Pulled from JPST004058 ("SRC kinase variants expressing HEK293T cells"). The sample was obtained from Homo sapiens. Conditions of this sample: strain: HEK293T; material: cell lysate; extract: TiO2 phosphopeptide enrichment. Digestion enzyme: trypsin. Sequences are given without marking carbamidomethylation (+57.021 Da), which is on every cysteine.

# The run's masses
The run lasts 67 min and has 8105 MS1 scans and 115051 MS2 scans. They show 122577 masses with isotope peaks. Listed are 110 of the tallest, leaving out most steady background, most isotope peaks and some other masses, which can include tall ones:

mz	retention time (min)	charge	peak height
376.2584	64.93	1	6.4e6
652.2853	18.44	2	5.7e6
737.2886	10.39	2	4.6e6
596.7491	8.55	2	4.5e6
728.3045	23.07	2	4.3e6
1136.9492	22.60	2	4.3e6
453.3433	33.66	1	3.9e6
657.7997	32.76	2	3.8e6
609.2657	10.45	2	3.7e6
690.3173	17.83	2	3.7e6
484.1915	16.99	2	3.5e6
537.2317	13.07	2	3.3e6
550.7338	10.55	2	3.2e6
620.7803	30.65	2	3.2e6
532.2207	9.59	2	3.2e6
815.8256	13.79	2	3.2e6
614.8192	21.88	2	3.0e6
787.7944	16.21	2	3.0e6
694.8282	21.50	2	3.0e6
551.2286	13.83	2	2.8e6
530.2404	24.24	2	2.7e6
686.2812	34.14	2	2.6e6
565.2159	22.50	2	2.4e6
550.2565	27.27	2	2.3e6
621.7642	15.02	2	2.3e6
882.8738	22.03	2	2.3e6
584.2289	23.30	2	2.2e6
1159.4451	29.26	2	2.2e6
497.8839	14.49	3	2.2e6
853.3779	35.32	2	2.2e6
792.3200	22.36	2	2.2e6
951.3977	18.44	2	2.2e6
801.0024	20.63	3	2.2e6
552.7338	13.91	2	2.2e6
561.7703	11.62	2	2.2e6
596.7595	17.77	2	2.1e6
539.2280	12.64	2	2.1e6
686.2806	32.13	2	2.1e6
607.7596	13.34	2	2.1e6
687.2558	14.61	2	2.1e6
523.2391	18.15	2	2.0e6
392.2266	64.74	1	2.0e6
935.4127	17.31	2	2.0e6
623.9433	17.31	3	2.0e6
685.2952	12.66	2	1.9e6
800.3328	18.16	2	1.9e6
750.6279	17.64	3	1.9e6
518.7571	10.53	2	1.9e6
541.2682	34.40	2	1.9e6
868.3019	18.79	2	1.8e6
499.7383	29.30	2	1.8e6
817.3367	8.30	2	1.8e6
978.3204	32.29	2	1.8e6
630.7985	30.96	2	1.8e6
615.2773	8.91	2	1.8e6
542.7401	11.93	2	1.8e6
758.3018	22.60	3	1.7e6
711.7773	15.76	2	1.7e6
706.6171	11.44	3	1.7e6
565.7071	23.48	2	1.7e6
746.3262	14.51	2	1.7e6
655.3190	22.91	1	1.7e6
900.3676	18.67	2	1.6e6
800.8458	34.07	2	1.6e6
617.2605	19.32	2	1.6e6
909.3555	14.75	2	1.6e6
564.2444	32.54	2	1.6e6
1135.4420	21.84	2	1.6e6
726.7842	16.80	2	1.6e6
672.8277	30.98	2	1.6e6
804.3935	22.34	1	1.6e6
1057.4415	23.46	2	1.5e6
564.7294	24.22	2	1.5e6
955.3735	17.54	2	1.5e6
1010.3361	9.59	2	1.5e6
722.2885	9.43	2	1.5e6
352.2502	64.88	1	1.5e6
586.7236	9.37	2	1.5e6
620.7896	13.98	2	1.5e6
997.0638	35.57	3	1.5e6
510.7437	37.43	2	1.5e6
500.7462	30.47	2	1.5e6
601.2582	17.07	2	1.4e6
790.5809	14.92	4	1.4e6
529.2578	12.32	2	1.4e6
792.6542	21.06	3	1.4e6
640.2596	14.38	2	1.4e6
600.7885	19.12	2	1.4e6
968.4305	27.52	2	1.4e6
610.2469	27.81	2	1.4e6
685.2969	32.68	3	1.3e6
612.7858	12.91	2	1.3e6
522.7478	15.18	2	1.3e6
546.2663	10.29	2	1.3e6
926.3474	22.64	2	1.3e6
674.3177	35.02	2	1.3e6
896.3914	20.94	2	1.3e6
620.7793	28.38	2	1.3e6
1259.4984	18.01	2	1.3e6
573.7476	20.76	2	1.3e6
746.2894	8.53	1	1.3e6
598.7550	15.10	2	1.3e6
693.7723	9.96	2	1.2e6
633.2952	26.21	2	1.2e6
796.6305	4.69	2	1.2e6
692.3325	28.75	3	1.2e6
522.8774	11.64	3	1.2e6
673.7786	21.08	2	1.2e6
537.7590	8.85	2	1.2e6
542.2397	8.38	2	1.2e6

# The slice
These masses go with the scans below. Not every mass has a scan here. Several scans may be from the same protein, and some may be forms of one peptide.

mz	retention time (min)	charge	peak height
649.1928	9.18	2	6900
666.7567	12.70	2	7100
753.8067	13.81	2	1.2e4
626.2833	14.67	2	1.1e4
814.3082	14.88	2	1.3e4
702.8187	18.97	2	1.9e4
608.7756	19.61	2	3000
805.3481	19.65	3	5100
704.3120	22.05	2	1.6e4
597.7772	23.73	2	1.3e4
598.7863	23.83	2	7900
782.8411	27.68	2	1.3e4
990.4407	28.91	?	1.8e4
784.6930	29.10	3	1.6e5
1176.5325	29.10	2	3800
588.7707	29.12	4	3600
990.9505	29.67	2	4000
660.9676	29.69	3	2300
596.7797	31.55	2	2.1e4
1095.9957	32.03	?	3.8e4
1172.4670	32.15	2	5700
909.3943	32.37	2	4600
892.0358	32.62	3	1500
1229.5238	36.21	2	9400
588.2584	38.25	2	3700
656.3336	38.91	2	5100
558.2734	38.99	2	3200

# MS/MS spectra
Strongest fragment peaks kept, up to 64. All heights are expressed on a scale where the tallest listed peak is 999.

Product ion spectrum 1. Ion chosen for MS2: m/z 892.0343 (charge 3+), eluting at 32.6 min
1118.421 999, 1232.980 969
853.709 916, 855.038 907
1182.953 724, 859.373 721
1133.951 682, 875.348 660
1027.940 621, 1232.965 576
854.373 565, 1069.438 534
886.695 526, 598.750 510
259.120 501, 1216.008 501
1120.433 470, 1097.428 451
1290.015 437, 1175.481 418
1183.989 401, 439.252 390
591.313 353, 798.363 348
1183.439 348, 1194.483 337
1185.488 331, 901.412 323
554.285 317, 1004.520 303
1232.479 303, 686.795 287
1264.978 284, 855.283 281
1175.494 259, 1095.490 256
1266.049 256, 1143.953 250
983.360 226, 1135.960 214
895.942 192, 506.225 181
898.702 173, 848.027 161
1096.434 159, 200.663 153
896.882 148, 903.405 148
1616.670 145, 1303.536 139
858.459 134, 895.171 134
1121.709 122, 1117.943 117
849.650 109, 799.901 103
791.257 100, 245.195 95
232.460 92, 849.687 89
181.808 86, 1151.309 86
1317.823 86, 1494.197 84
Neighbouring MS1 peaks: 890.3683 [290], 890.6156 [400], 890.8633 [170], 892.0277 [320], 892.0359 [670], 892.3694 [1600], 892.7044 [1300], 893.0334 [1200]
Candidates, best first:
1. PLVEDNEEESCYILHS(ph)SSNEDK 0.30
2. PLVEDNEEESCYILHSS(ph)SNEDK 0.25
3. PLVEDNEEESCYILHSSS(ph)NEDK 0.15
Protein: InaD-like protein (PATJ, Q8NI35), if the peptide is right
Peak labels (top candidate): 439.252: b4; 554.285: b5; 686.795: y11^2; 859.373: parent-H3PO4^3; 983.360: y8; 1069.438: y18-H3PO4^2; 1096.434: y9; 1118.421: y18^2; 1133.951: b19-NH3^2; 1182.953: y19^2; 1232.479: y20^2

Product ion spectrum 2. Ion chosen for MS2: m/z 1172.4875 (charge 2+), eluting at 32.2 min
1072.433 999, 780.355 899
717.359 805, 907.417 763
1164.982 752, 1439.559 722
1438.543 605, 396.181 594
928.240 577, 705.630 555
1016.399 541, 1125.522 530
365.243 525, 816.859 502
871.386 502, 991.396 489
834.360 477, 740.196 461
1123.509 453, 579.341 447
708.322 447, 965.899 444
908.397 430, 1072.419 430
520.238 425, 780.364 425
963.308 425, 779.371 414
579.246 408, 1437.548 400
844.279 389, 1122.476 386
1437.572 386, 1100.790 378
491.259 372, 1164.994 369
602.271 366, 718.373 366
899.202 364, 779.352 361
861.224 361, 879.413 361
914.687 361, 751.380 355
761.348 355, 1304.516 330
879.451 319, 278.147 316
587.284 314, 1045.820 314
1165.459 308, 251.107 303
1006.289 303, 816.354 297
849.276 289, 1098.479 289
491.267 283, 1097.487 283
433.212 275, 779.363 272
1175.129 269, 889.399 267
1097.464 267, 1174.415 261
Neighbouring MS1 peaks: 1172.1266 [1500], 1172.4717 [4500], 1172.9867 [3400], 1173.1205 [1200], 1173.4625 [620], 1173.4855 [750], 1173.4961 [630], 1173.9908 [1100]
Candidates, best first:
1. TVYSQEAQPY(ph)GYCPENVMK 0.90
Protein: InaD-like protein (PATJ, Q8NI35)
Peak labels: 433.212: b4-H2O; 491.267: y4; 708.322: b6; 717.359: y6; 761.348: b7-H2O; 779.352: b7; 879.413: a8; 889.399: b8-H2O; 907.417: b8; 1072.433: y17^2; 1097.464: y9; 1123.509: parent-H3PO4^2; 1304.516: b11; 1437.548: y11; 1438.543: y11 isotope

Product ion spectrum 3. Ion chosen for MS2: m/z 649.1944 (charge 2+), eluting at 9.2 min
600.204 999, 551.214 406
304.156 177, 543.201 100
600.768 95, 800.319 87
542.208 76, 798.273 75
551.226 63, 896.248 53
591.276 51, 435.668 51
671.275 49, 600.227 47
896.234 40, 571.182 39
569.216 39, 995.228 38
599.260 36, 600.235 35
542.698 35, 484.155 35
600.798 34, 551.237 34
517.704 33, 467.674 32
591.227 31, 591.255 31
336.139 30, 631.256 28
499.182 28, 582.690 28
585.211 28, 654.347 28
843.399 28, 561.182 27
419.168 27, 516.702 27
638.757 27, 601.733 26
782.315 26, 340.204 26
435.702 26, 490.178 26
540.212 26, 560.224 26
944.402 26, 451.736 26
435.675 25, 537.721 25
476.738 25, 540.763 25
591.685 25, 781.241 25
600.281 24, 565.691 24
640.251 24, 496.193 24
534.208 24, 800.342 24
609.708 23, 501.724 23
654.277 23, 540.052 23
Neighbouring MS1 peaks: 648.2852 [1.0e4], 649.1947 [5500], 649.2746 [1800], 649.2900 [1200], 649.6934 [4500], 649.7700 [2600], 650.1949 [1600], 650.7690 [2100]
Candidates, best first:
1. S(ph)YS(ph)EHDDER 0.90
2. S(ph)Y(ph)SEHDDER 0.10
Protein: Nuclear RNA export factor 1 (NXF1, Q9UBU9)
Peak labels (top candidate): 304.156: y2; 336.139: y5^2; 484.155: y7^2; 516.702: y8-H3PO4^2; 534.208: y4; 565.691: y8^2; 600.204: parent-H3PO4^2; 671.275: y5; 782.315: y6-H2O; 800.319: y6; 896.248: b7-H3PO4

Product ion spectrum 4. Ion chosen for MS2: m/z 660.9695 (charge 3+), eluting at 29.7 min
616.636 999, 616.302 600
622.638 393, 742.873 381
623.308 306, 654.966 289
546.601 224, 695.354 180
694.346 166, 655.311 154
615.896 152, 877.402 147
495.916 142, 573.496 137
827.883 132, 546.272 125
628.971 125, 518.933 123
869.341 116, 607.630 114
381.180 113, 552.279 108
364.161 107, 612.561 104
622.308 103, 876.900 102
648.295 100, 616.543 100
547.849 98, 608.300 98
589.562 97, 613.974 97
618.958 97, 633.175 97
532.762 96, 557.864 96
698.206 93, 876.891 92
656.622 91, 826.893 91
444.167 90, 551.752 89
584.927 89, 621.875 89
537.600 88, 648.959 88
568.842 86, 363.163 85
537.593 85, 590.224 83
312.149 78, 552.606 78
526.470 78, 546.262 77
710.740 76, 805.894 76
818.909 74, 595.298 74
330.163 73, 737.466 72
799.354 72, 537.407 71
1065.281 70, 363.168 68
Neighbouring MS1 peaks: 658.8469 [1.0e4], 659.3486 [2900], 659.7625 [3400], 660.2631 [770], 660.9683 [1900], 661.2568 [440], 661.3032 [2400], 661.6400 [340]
Candidates, best first:
1. EVTS(ph)PPPEEDRFQELK 0.85
Protein: BLOC-2 complex member HPS5 (HPS5, Q9UPZ3)
Peak labels: 312.149: b3-H2O; 330.163: b3; 532.762: y8^2; 584.927: y14^3; 654.966: parent-H2O^3; 694.346: y11^2; 742.873: y12^2; 876.891: y14^2

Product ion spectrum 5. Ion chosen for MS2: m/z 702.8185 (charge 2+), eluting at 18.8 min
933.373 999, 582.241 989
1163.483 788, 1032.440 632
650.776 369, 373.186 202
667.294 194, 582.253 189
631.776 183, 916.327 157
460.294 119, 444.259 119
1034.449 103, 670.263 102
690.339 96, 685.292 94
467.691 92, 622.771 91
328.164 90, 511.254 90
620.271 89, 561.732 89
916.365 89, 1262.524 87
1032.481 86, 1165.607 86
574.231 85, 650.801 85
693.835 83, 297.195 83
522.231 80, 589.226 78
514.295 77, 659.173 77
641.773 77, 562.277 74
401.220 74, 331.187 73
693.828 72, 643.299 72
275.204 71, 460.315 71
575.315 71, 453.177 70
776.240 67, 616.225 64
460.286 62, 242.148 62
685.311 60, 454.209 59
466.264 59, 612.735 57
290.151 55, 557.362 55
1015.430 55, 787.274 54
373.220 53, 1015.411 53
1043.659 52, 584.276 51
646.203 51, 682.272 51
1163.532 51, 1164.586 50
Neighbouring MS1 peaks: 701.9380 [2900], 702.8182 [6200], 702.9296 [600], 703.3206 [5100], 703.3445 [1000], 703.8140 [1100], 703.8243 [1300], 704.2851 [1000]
Candidates, best first:
1. AAVMVY(ph)DDANKK 0.99
Protein: Protein enabled homolog (ENAH, Q8N8S7)
Peak labels: 242.148: b3; 275.204: y2; 373.186: b4; 401.220: internal AVMV; 460.286: y4; 575.315: y5; 582.241: y9^2; 622.771: y10-H2O^2; 631.776: y10^2; 667.294: y11^2; 690.339: y6; 916.327: y7-NH3; 933.373: y7; 1015.411: y8-NH3; 1032.440: y8; 1163.483: y9; 1262.524: y10

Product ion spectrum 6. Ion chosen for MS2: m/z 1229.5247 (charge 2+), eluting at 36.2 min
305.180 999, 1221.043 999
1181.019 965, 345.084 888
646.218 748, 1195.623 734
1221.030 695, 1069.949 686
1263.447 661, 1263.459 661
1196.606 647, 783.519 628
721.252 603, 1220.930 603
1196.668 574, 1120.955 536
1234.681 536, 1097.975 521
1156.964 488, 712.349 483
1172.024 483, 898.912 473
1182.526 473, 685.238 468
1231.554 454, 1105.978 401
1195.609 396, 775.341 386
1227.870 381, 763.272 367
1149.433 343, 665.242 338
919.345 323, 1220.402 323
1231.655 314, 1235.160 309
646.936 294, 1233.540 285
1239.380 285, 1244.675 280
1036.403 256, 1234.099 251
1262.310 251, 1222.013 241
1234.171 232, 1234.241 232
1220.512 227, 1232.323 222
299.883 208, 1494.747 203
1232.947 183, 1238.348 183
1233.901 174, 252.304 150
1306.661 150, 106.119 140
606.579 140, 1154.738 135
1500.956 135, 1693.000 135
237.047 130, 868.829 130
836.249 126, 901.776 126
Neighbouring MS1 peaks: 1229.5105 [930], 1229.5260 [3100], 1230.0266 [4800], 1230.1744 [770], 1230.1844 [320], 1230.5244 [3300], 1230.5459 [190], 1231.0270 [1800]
Candidates, best first:
1. TFATY(ph)GY(ph)ALDPSLDNHQVSAK 0.75
2. T(ph)FATY(ph)GYALDPSLDNHQVSAK 0.10
3. T(ph)FATYGY(ph)ALDPSLDNHQVSAK 0.05
Protein: Pre-mRNA-processing factor 17 (CDC40, O60508)
Peak labels (top candidate): 305.180: y3; 646.218: b5-H2O; 712.349: y13^2; 721.252: b6; 1069.949: y18^2; 1120.955: b19^2; 1195.609: y11; 1220.512: parent-H2O^2; 1221.030: parent-NH3^2; 1263.447: b10; 1494.747: y14

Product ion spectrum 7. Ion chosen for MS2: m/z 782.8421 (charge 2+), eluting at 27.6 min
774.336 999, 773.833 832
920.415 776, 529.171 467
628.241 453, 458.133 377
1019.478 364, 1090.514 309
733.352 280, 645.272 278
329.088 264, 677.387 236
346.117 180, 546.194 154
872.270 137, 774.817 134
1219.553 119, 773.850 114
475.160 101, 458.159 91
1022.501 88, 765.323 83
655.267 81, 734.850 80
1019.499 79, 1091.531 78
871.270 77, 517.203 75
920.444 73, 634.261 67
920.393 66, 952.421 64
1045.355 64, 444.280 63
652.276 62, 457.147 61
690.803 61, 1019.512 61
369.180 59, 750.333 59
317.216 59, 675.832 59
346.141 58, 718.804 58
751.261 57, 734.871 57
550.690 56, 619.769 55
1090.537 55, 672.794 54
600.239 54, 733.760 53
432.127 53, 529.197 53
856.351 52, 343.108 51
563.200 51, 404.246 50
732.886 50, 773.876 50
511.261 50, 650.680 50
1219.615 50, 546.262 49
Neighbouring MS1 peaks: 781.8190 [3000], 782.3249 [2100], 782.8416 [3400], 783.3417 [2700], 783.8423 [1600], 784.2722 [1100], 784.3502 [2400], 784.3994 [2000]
Candidates, best first:
1. QGCEAVY(ph)SSVSGLK 0.99
Protein: Zinc finger protein 512 (ZNF512, Q96ME7)
Peak labels: 317.216: y3; 329.088: b3-NH3; 346.117: b3; 404.246: y4; 457.147: b4-H2O; 458.133: b4-NH3; 475.160: b4; 529.171: b5-NH3; 546.194: b5; 628.241: b6-NH3; 645.272: b6; 677.387: y7; 718.804: y13^2; 773.833: parent-H2O^2; 774.336: parent-NH3^2; 871.270: b7-NH3; 920.415: y8; 1019.478: y9; 1090.514: y10; 1219.553: y11

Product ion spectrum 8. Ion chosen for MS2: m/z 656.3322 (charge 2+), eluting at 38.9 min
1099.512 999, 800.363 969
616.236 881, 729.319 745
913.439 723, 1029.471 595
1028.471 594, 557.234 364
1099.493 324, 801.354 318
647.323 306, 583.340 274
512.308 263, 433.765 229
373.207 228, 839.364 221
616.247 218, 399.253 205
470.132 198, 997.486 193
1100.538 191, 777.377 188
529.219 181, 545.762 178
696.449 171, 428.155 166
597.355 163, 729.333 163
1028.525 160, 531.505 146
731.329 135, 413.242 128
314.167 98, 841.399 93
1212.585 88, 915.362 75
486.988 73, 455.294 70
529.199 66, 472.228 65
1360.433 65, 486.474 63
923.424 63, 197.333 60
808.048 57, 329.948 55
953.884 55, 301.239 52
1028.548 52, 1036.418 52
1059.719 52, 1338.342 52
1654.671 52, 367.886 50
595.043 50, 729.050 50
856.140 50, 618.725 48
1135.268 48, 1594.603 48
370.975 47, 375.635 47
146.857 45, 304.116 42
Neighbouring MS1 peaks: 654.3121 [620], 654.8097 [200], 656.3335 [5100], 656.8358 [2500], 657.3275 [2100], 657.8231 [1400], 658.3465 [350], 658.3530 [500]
Candidates, best first:
1. VLADLAIY(ph)EPK 0.99
Protein: Large ribosomal subunit protein bL20m (MRPL20, Q9BYC9)
Peak labels: 373.207: y3; 428.155: internal AIY(ph); 470.132: internal Y(ph)EP; 512.308: b5; 583.340: b6; 616.236: y4; 647.323: parent-H2O^2; 729.319: y5; 800.363: y6; 913.439: y7; 1028.471: y8; 1029.471: y8 isotope; 1099.512: y9; 1212.585: y10

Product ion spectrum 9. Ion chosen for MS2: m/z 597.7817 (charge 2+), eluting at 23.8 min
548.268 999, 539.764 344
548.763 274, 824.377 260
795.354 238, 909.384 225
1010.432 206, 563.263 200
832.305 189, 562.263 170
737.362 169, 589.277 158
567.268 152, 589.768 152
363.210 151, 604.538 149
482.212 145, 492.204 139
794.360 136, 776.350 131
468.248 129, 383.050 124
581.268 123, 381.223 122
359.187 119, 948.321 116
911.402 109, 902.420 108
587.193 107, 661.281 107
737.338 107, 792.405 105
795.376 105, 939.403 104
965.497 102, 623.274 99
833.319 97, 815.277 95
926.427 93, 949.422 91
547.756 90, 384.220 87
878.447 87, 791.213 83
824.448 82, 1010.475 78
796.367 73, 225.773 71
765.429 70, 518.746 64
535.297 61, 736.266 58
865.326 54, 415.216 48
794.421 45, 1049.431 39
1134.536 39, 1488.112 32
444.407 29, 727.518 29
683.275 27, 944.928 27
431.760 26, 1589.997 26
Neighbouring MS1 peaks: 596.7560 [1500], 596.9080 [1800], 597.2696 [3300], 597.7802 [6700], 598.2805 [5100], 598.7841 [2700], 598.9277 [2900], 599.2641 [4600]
Candidates, best first:
1. LAAEYCPGTGR 0.35
Protein: C2 calcium-dependent domain-containing protein 4A (C2CD4A, Q8NCU7), if the peptide is right
Peak labels: 548.268: b5; 589.277: parent-NH3^2; 939.403: y8; 1010.432: y9

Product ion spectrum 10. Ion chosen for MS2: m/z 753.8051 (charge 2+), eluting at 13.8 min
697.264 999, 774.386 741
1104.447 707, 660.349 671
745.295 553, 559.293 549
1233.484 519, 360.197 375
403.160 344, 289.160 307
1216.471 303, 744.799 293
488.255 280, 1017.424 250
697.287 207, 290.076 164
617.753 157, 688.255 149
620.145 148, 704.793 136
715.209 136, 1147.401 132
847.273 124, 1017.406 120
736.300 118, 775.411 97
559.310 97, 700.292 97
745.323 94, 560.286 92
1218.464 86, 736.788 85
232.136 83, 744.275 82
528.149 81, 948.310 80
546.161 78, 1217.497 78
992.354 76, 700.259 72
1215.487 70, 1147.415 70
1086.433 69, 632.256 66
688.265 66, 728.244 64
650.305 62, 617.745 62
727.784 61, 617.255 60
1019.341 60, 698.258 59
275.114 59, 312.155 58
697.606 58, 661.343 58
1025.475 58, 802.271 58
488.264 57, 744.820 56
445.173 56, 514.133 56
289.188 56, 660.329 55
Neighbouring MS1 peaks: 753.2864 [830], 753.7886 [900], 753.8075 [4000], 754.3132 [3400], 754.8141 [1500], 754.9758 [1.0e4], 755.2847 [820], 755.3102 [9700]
Candidates, best first:
1. ICESY(ph)NTAQAGGR 0.99
Protein: RING finger and CHY zinc finger domain-containing protein 1 (RCHY1, Q96PM5)
Peak labels: 232.136: y2; 289.160: y3; 360.197: y4; 403.160: b3; 488.255: y5; 546.161: internal SY(ph)NT; 559.293: y6; 617.255: y11^2; 620.145: internal CESY(ph); 660.349: y7; 688.255: y12-H2O^2; 697.264: y12^2; 715.209: b5-H2O; 744.799: parent-H2O^2; 745.295: parent-NH3^2; 774.386: y8; 847.273: b6; 948.310: b7; 1017.424: y9; 1019.341: b8; 1086.433: y10-H2O; 1104.447: y10; 1147.415: b9; 1215.487: y11-H2O; 1216.471: y11-NH3; 1218.464: b10; 1233.484: y11

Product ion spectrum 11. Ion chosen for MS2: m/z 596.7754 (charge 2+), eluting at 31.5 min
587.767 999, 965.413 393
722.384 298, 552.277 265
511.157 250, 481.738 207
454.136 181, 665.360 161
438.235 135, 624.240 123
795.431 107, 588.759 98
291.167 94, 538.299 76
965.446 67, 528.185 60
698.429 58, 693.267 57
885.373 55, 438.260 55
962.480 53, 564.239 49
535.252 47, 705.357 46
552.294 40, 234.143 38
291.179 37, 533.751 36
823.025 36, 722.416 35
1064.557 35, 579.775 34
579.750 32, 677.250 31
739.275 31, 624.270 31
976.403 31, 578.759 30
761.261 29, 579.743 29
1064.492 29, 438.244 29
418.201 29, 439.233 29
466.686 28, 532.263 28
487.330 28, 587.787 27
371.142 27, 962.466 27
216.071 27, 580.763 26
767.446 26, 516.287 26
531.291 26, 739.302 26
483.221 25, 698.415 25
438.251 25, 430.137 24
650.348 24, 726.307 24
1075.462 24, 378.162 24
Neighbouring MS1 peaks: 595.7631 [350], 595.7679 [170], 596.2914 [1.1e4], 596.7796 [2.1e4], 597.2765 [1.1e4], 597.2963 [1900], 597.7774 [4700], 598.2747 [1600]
Candidates, best first:
1. QVY(ph)GLNFGSK 0.99
Protein: Protein enabled homolog (ENAH, Q8N8S7)
Peak labels: 234.143: y2; 291.167: y3; 438.235: y4; 454.136: b3-NH3; 511.157: b4-NH3; 528.185: b4; 535.252: y5-NH3; 552.277: y5; 587.767: parent-H2O^2; 624.240: b5-NH3; 665.360: y6; 705.357: y7-NH3; 722.384: y7; 965.413: y8

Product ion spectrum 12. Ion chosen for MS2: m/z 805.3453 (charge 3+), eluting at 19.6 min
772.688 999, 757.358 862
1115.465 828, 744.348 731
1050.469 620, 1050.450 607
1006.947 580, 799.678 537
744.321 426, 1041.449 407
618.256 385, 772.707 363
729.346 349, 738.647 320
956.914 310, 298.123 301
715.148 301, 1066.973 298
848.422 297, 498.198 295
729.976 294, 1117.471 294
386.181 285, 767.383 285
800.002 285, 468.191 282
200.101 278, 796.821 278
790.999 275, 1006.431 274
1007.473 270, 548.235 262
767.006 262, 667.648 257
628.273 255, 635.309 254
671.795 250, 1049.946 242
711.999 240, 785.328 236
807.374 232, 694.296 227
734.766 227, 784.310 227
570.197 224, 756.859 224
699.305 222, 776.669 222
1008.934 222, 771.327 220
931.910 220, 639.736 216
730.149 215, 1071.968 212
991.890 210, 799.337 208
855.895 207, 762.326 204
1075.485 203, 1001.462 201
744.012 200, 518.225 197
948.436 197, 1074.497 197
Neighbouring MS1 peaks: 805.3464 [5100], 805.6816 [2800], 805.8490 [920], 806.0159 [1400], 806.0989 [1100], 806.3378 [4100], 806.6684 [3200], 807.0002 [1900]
Candidates, best first:
1. SPMSTNSSVHTGS(ph)DVEQDAEKK 0.60
2. SPMSTNSSVHT(ph)GSDVEQDAEKK 0.20
Protein: MYND-type zinc finger-containing chromatin reader ZMYND8 (ZMYND8, Q9ULU4), if the peptide is right
Peak labels (top candidate): 298.123: b3-H2O; 618.256: b6; 628.273: b13-H3PO4^2; 734.766: b14^2; 762.326: y13^2; 772.688: parent-H3PO4^3; 784.310: b15^2; 799.337: parent-H2O^3; 799.678: parent-NH3^3; 956.914: b19-H3PO4^2; 1006.431: y18^2; 1041.449: y19-NH3^2; 1049.946: y19^2; 1115.465: y20^2

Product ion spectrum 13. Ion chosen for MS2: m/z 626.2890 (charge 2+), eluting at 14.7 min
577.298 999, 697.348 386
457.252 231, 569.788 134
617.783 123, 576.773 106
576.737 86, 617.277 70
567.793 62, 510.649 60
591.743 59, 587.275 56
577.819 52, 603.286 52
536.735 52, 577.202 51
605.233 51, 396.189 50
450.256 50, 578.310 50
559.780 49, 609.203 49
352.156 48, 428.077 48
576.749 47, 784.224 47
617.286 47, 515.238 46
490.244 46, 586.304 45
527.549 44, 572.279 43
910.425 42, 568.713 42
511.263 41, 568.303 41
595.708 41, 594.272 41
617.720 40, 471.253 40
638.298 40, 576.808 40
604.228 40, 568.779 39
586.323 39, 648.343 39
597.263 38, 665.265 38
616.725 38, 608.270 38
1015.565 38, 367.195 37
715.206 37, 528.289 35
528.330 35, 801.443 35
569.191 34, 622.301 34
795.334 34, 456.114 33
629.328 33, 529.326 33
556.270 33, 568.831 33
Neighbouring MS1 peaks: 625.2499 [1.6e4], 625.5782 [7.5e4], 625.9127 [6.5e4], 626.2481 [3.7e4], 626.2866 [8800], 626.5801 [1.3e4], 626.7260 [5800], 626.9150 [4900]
Candidates, best first:
1. RPCTIS(ph)PGQR 0.90
Protein: Protein CBFA2T1 (RUNX1T1, Q06455)
Peak labels: 457.252: y4; 490.244: b9-H3PO4^2; 515.238: b4; 577.298: parent-H3PO4^2; 617.277: parent-H2O^2; 617.783: parent-NH3^2; 697.348: b6-H3PO4; 795.334: b6

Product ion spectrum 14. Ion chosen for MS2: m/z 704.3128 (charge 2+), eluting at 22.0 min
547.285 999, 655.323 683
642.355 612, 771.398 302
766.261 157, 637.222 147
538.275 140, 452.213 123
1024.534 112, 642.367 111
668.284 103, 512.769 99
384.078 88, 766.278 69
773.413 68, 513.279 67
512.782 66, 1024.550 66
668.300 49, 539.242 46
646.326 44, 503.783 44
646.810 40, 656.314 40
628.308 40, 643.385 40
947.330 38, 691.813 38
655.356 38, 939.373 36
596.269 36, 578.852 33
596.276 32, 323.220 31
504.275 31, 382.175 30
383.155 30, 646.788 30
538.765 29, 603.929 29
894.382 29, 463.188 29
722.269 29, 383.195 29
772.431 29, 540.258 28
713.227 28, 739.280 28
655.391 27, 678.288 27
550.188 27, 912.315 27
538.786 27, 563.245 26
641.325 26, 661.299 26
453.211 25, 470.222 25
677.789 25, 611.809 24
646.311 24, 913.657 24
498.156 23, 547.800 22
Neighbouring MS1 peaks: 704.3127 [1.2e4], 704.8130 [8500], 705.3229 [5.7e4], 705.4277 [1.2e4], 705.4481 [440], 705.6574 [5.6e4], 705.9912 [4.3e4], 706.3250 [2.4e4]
Candidates, best first: none found

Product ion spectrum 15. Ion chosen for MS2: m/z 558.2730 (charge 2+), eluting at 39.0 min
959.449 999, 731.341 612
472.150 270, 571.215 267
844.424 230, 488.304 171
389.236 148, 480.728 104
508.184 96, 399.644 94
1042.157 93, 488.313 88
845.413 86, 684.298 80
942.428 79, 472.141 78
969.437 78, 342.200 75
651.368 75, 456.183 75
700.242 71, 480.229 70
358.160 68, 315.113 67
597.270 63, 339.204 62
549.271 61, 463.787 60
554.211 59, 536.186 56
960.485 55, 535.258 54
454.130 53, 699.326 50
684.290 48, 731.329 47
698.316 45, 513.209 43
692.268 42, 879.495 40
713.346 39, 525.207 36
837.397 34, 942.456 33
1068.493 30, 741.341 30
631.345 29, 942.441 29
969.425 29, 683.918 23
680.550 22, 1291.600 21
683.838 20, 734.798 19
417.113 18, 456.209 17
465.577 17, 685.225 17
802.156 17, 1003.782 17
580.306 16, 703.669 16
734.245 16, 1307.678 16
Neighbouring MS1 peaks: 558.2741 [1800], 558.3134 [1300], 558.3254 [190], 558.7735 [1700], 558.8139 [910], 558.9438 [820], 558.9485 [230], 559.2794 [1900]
Candidates, best first:
1. GVDLY(ph)VLEK 0.99
Protein: EKC/KEOPS complex subunit TP53RK (TP53RK, Q96S44)
Peak labels: 389.236: y3; 472.150: internal DLY(ph); 480.229: y7^2; 488.304: y4; 549.271: parent-H2O^2; 571.215: internal VDLY(ph); 731.341: y5; 844.424: y6; 942.428: y7-NH3; 959.449: y7; 969.437: b8

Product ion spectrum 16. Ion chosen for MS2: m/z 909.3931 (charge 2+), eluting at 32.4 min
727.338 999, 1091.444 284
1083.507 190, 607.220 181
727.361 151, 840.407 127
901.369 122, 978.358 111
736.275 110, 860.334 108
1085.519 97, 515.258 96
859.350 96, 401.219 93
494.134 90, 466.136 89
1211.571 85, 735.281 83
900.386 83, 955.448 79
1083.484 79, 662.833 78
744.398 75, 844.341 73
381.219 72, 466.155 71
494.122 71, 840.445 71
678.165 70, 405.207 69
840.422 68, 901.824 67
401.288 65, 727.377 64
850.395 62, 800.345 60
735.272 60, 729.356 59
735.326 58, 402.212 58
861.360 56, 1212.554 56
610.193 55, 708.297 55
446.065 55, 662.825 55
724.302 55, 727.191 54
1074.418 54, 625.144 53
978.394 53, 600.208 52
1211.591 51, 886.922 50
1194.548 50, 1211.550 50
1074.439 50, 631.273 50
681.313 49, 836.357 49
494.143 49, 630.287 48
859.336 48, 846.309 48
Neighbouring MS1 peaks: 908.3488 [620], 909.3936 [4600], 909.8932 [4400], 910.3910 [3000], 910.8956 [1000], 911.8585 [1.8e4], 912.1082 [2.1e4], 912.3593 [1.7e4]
Candidates, best first:
1. Y(ph)SYLQQDLPDNPER 0.85
2. YSY(ph)LQQDLPDNPER 0.15
Protein: Zinc finger protein RFP (TRIM27, P14373)
Peak labels (top candidate): 401.219: y3; 466.136: a3; 494.134: b3; 515.258: y4; 607.220: b4; 630.287: y5; 662.825: y11^2; 727.338: y6; 735.272: b5; 840.422: y7; 846.309: b6-NH3; 900.386: parent-H2O^2; 955.448: y8; 978.358: b7; 1074.418: b8-NH3; 1083.507: y9; 1091.444: b8; 1194.548: y10-NH3; 1211.571: y10

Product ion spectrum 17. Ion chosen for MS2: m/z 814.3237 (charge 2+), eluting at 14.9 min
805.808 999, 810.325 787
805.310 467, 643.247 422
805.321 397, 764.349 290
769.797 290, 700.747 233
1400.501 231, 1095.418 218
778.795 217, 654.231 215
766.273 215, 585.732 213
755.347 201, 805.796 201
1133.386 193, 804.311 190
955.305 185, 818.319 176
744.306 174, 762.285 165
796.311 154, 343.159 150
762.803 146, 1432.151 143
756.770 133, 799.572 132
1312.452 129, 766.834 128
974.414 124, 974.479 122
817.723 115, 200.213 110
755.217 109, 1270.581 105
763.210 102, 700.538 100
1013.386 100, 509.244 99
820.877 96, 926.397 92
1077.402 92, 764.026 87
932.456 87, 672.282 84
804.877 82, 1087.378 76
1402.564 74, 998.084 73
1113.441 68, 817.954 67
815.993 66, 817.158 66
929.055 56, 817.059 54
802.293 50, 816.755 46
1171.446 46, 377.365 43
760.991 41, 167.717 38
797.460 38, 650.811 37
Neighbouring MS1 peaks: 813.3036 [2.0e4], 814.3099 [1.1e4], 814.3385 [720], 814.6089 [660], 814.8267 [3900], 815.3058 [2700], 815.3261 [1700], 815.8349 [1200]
Candidates, best first:
1. NIDDGTSDRPY(ph)SHA 0.99
Protein: Large ribosomal subunit protein eL27 (RPL27, P61353)
Peak labels: 343.159: b3; 585.732: y10^2; 643.247: y11^2; 654.231: y5; 700.747: y12^2; 769.797: b13^2; 805.321: parent-H2O^2; 805.808: parent-NH3^2; 810.325: y6; 818.319: b8; 974.414: b9; 1095.418: y9-H2O; 1113.441: y9; 1400.501: y12

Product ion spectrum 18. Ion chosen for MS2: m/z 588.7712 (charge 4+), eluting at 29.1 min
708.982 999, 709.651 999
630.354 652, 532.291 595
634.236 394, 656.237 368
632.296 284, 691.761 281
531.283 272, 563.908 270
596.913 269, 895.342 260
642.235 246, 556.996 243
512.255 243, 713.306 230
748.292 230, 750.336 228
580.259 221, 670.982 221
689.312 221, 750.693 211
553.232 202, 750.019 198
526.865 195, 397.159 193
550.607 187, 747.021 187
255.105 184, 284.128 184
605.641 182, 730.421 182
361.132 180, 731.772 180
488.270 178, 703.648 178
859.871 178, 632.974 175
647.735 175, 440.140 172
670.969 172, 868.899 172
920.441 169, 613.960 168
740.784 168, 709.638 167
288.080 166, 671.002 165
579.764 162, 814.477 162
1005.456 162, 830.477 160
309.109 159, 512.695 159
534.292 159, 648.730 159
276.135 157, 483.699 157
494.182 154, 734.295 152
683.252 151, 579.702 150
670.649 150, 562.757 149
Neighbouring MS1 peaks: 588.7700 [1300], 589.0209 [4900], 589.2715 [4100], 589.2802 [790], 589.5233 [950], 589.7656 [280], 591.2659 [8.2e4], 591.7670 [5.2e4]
Candidates, best first:
1. NIDDGTSDRPY(ph)SHALVAGIDR 0.85
Protein: Large ribosomal subunit protein eL27 (RPL27, P61353)
Peak labels: 288.080: internal DDG; 361.132: internal DGTS; 512.255: y13^3; 531.283: y5; 630.354: y6; 632.296: y17^3; 708.982: y19^3; 814.477: y8; 868.899: y15^2; 1005.456: y18^2

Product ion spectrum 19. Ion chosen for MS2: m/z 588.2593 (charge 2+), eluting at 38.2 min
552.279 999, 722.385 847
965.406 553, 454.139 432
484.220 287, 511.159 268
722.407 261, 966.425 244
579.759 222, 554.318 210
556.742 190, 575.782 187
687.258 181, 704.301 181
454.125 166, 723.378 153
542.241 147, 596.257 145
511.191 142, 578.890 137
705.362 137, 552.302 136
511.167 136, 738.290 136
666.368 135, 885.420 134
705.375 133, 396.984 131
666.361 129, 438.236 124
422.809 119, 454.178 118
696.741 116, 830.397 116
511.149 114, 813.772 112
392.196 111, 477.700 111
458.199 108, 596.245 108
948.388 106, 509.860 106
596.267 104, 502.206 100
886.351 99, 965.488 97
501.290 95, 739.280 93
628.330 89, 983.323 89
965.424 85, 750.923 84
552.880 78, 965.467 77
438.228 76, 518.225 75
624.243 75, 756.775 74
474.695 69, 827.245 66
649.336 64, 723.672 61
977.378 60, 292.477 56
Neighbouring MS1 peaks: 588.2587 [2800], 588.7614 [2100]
Relative to scan 11, the neutral mass is about 17.03 Da lighter. Shared peaks include scan 11's y4, y5, y7 and y8. Shifted by that mass: scan 11's b4 to 511.159.
Candidates, best first:
1. (pyro)-QVY(ph)GLNFGSK 0.99
Protein: Protein enabled homolog (ENAH, Q8N8S7)
Peak labels: 438.236: y4; 454.139: b3; 474.695: y8-NH3^2; 511.159: b4; 552.279: y5; 596.245: a5; 624.243: b5; 705.362: y7-NH3; 722.385: y7; 738.290: b6; 948.388: y8-NH3; 965.406: y8

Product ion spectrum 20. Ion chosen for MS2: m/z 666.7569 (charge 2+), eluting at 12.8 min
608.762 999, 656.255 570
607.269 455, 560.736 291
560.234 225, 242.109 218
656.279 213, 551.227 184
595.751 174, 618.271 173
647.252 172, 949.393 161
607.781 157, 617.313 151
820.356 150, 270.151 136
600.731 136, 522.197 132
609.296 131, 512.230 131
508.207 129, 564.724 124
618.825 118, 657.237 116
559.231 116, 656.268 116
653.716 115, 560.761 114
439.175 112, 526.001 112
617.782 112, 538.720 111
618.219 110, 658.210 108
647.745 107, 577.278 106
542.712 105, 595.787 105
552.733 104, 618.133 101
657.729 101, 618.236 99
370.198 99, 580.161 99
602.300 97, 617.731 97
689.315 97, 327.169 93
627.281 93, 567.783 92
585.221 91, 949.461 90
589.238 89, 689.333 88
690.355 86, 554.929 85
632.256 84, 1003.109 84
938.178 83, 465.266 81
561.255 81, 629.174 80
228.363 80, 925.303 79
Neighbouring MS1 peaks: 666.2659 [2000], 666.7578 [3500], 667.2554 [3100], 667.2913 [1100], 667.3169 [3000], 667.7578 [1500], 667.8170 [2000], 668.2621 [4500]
Candidates, best first:
1. VGNHGHSMETS(ph)P 0.80
Protein: Zinc finger protein RFP (TRIM27, P14373), if the peptide is right
Peak labels: 560.234: b11-H3PO4^2; 560.736: b11-H3PO4^2 isotope; 689.315: b7; 820.356: b8; 925.303: y8; 949.393: b9

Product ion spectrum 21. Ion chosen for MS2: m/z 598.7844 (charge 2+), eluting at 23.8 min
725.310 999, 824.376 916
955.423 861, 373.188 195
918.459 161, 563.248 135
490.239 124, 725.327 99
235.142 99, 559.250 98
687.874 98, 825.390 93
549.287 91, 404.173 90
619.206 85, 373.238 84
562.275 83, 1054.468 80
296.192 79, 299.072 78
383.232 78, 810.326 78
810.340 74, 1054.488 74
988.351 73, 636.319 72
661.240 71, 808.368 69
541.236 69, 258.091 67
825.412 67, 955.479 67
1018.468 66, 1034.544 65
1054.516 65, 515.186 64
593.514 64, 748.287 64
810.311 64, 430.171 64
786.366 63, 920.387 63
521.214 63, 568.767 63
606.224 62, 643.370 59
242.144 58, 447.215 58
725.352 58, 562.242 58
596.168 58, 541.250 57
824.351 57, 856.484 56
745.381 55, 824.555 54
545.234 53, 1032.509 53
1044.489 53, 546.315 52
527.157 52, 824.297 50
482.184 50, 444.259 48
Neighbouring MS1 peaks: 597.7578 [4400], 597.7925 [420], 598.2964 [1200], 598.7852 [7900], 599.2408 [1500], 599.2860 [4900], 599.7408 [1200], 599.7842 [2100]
Compared with scan 5, this peptide measures about 208.07 Da lighter. The peaks in common include scan 5's b4. Shifted by that mass: scan 5's y7 to 725.310 (y6 here), y8 to 824.376 (y7 here), y9 to 955.423 (y8 here).
Candidates, best first:
1. AAVMVYDDANK 0.99
Protein: Protein enabled homolog (ENAH, Q8N8S7)
Peak labels: 373.188: b4; 404.173: y7-NH3^2; 447.215: y4; 562.242: y5; 725.310: y6; 824.376: y7; 955.423: y8; 1054.488: y9

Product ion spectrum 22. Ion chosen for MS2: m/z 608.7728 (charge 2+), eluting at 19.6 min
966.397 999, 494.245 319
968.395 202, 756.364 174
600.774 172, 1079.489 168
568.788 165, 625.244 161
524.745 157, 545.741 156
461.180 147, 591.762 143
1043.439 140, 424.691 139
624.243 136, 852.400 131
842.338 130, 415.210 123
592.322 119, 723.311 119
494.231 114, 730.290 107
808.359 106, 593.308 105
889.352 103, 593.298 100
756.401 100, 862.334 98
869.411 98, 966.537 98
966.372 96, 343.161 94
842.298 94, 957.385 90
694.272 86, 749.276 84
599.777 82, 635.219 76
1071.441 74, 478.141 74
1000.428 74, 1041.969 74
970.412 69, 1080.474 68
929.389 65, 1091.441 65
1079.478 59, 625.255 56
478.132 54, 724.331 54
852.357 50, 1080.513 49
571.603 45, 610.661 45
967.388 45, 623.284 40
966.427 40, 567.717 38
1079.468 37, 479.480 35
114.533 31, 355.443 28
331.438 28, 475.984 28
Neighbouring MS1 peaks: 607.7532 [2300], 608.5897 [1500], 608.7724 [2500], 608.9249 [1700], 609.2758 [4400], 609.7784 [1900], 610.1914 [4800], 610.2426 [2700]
Candidates, best first:
1. HINEVYY(ph)AK 0.99
Protein: Dual specificity tyrosine-phosphorylation-regulated kinase 1A (DYRK1A, Q13627) (or a close relative)
Peak labels: 343.161: internal NEV; 461.180: y3; 478.141: internal YY(ph)A; 494.231: b4; 593.308: b5; 599.777: parent-H2O^2; 624.243: y4; 723.311: y5; 756.364: b6; 852.357: y6; 966.397: y7; 1079.478: y8; 1080.474: y8 isotope

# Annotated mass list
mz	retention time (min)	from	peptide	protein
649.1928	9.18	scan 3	S(ph)YS(ph)EHDDER (site uncertain)	NXF1
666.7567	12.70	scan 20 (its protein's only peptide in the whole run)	VGNHGHSMETS(ph)P (uncertain)	TRIM27, if the peptide is right (rests on one peptide)
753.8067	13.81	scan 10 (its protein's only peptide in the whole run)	ICESY(ph)NTAQAGGR	RCHY1 (rests on one peptide)
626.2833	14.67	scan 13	RPCTIS(ph)PGQR	RUNX1T1
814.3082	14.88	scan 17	NIDDGTSDRPY(ph)SHA	RPL27
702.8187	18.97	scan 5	AAVMVY(ph)DDANKK	ENAH
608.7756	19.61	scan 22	HINEVYY(ph)AK	DYRK1A (or a close relative)
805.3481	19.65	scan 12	SPMSTNSSVHTGS(ph)DVEQDAEKK (uncertain)	ZMYND8, if the peptide is right
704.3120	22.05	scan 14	no label	-
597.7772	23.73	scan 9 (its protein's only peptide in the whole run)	LAAEYCPGTGR (only a guess)	C2CD4A, if the peptide is right (rests on one peptide)
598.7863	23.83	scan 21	AAVMVYDDANK	ENAH
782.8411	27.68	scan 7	QGCEAVY(ph)SSVSGLK	ZNF512
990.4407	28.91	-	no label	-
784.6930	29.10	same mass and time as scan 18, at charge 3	NIDDGTSDRPY(ph)SHALVAGIDR	RPL27
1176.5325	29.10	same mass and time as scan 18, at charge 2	NIDDGTSDRPY(ph)SHALVAGIDR	RPL27
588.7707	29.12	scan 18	NIDDGTSDRPY(ph)SHALVAGIDR	RPL27
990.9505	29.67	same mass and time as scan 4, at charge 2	EVTS(ph)PPPEEDRFQELK	HPS5
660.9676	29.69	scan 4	EVTS(ph)PPPEEDRFQELK	HPS5
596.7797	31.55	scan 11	QVY(ph)GLNFGSK	ENAH
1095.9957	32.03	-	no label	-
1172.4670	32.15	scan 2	TVYSQEAQPY(ph)GYCPENVMK	PATJ
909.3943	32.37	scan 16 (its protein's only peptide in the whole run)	Y(ph)SYLQQDLPDNPER (site uncertain)	TRIM27 (rests on one peptide)
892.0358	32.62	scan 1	PLVEDNEEESCYILHS(ph)SSNEDK (only a guess)	PATJ, if the peptide is right
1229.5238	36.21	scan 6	TFATY(ph)GY(ph)ALDPSLDNHQVSAK (site uncertain)	CDC40
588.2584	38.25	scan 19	(pyro)-QVY(ph)GLNFGSK	ENAH
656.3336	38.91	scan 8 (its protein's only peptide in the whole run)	VLADLAIY(ph)EPK	MRPL20 (rests on one peptide)
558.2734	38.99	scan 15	GVDLY(ph)VLEK	TP53RK

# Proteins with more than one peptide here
- Scans 5, 11, 19 and 21: 3 peptides of Protein enabled homolog (ENAH, Q8N8S7). These scans cover residues 11-22 and 85-94 of its 591 residues.
- Scans 17 and 18: 2 peptides of Large ribosomal subunit protein eL27 (RPL27, P61353). These scans cover residues 28-48 of its 136 residues.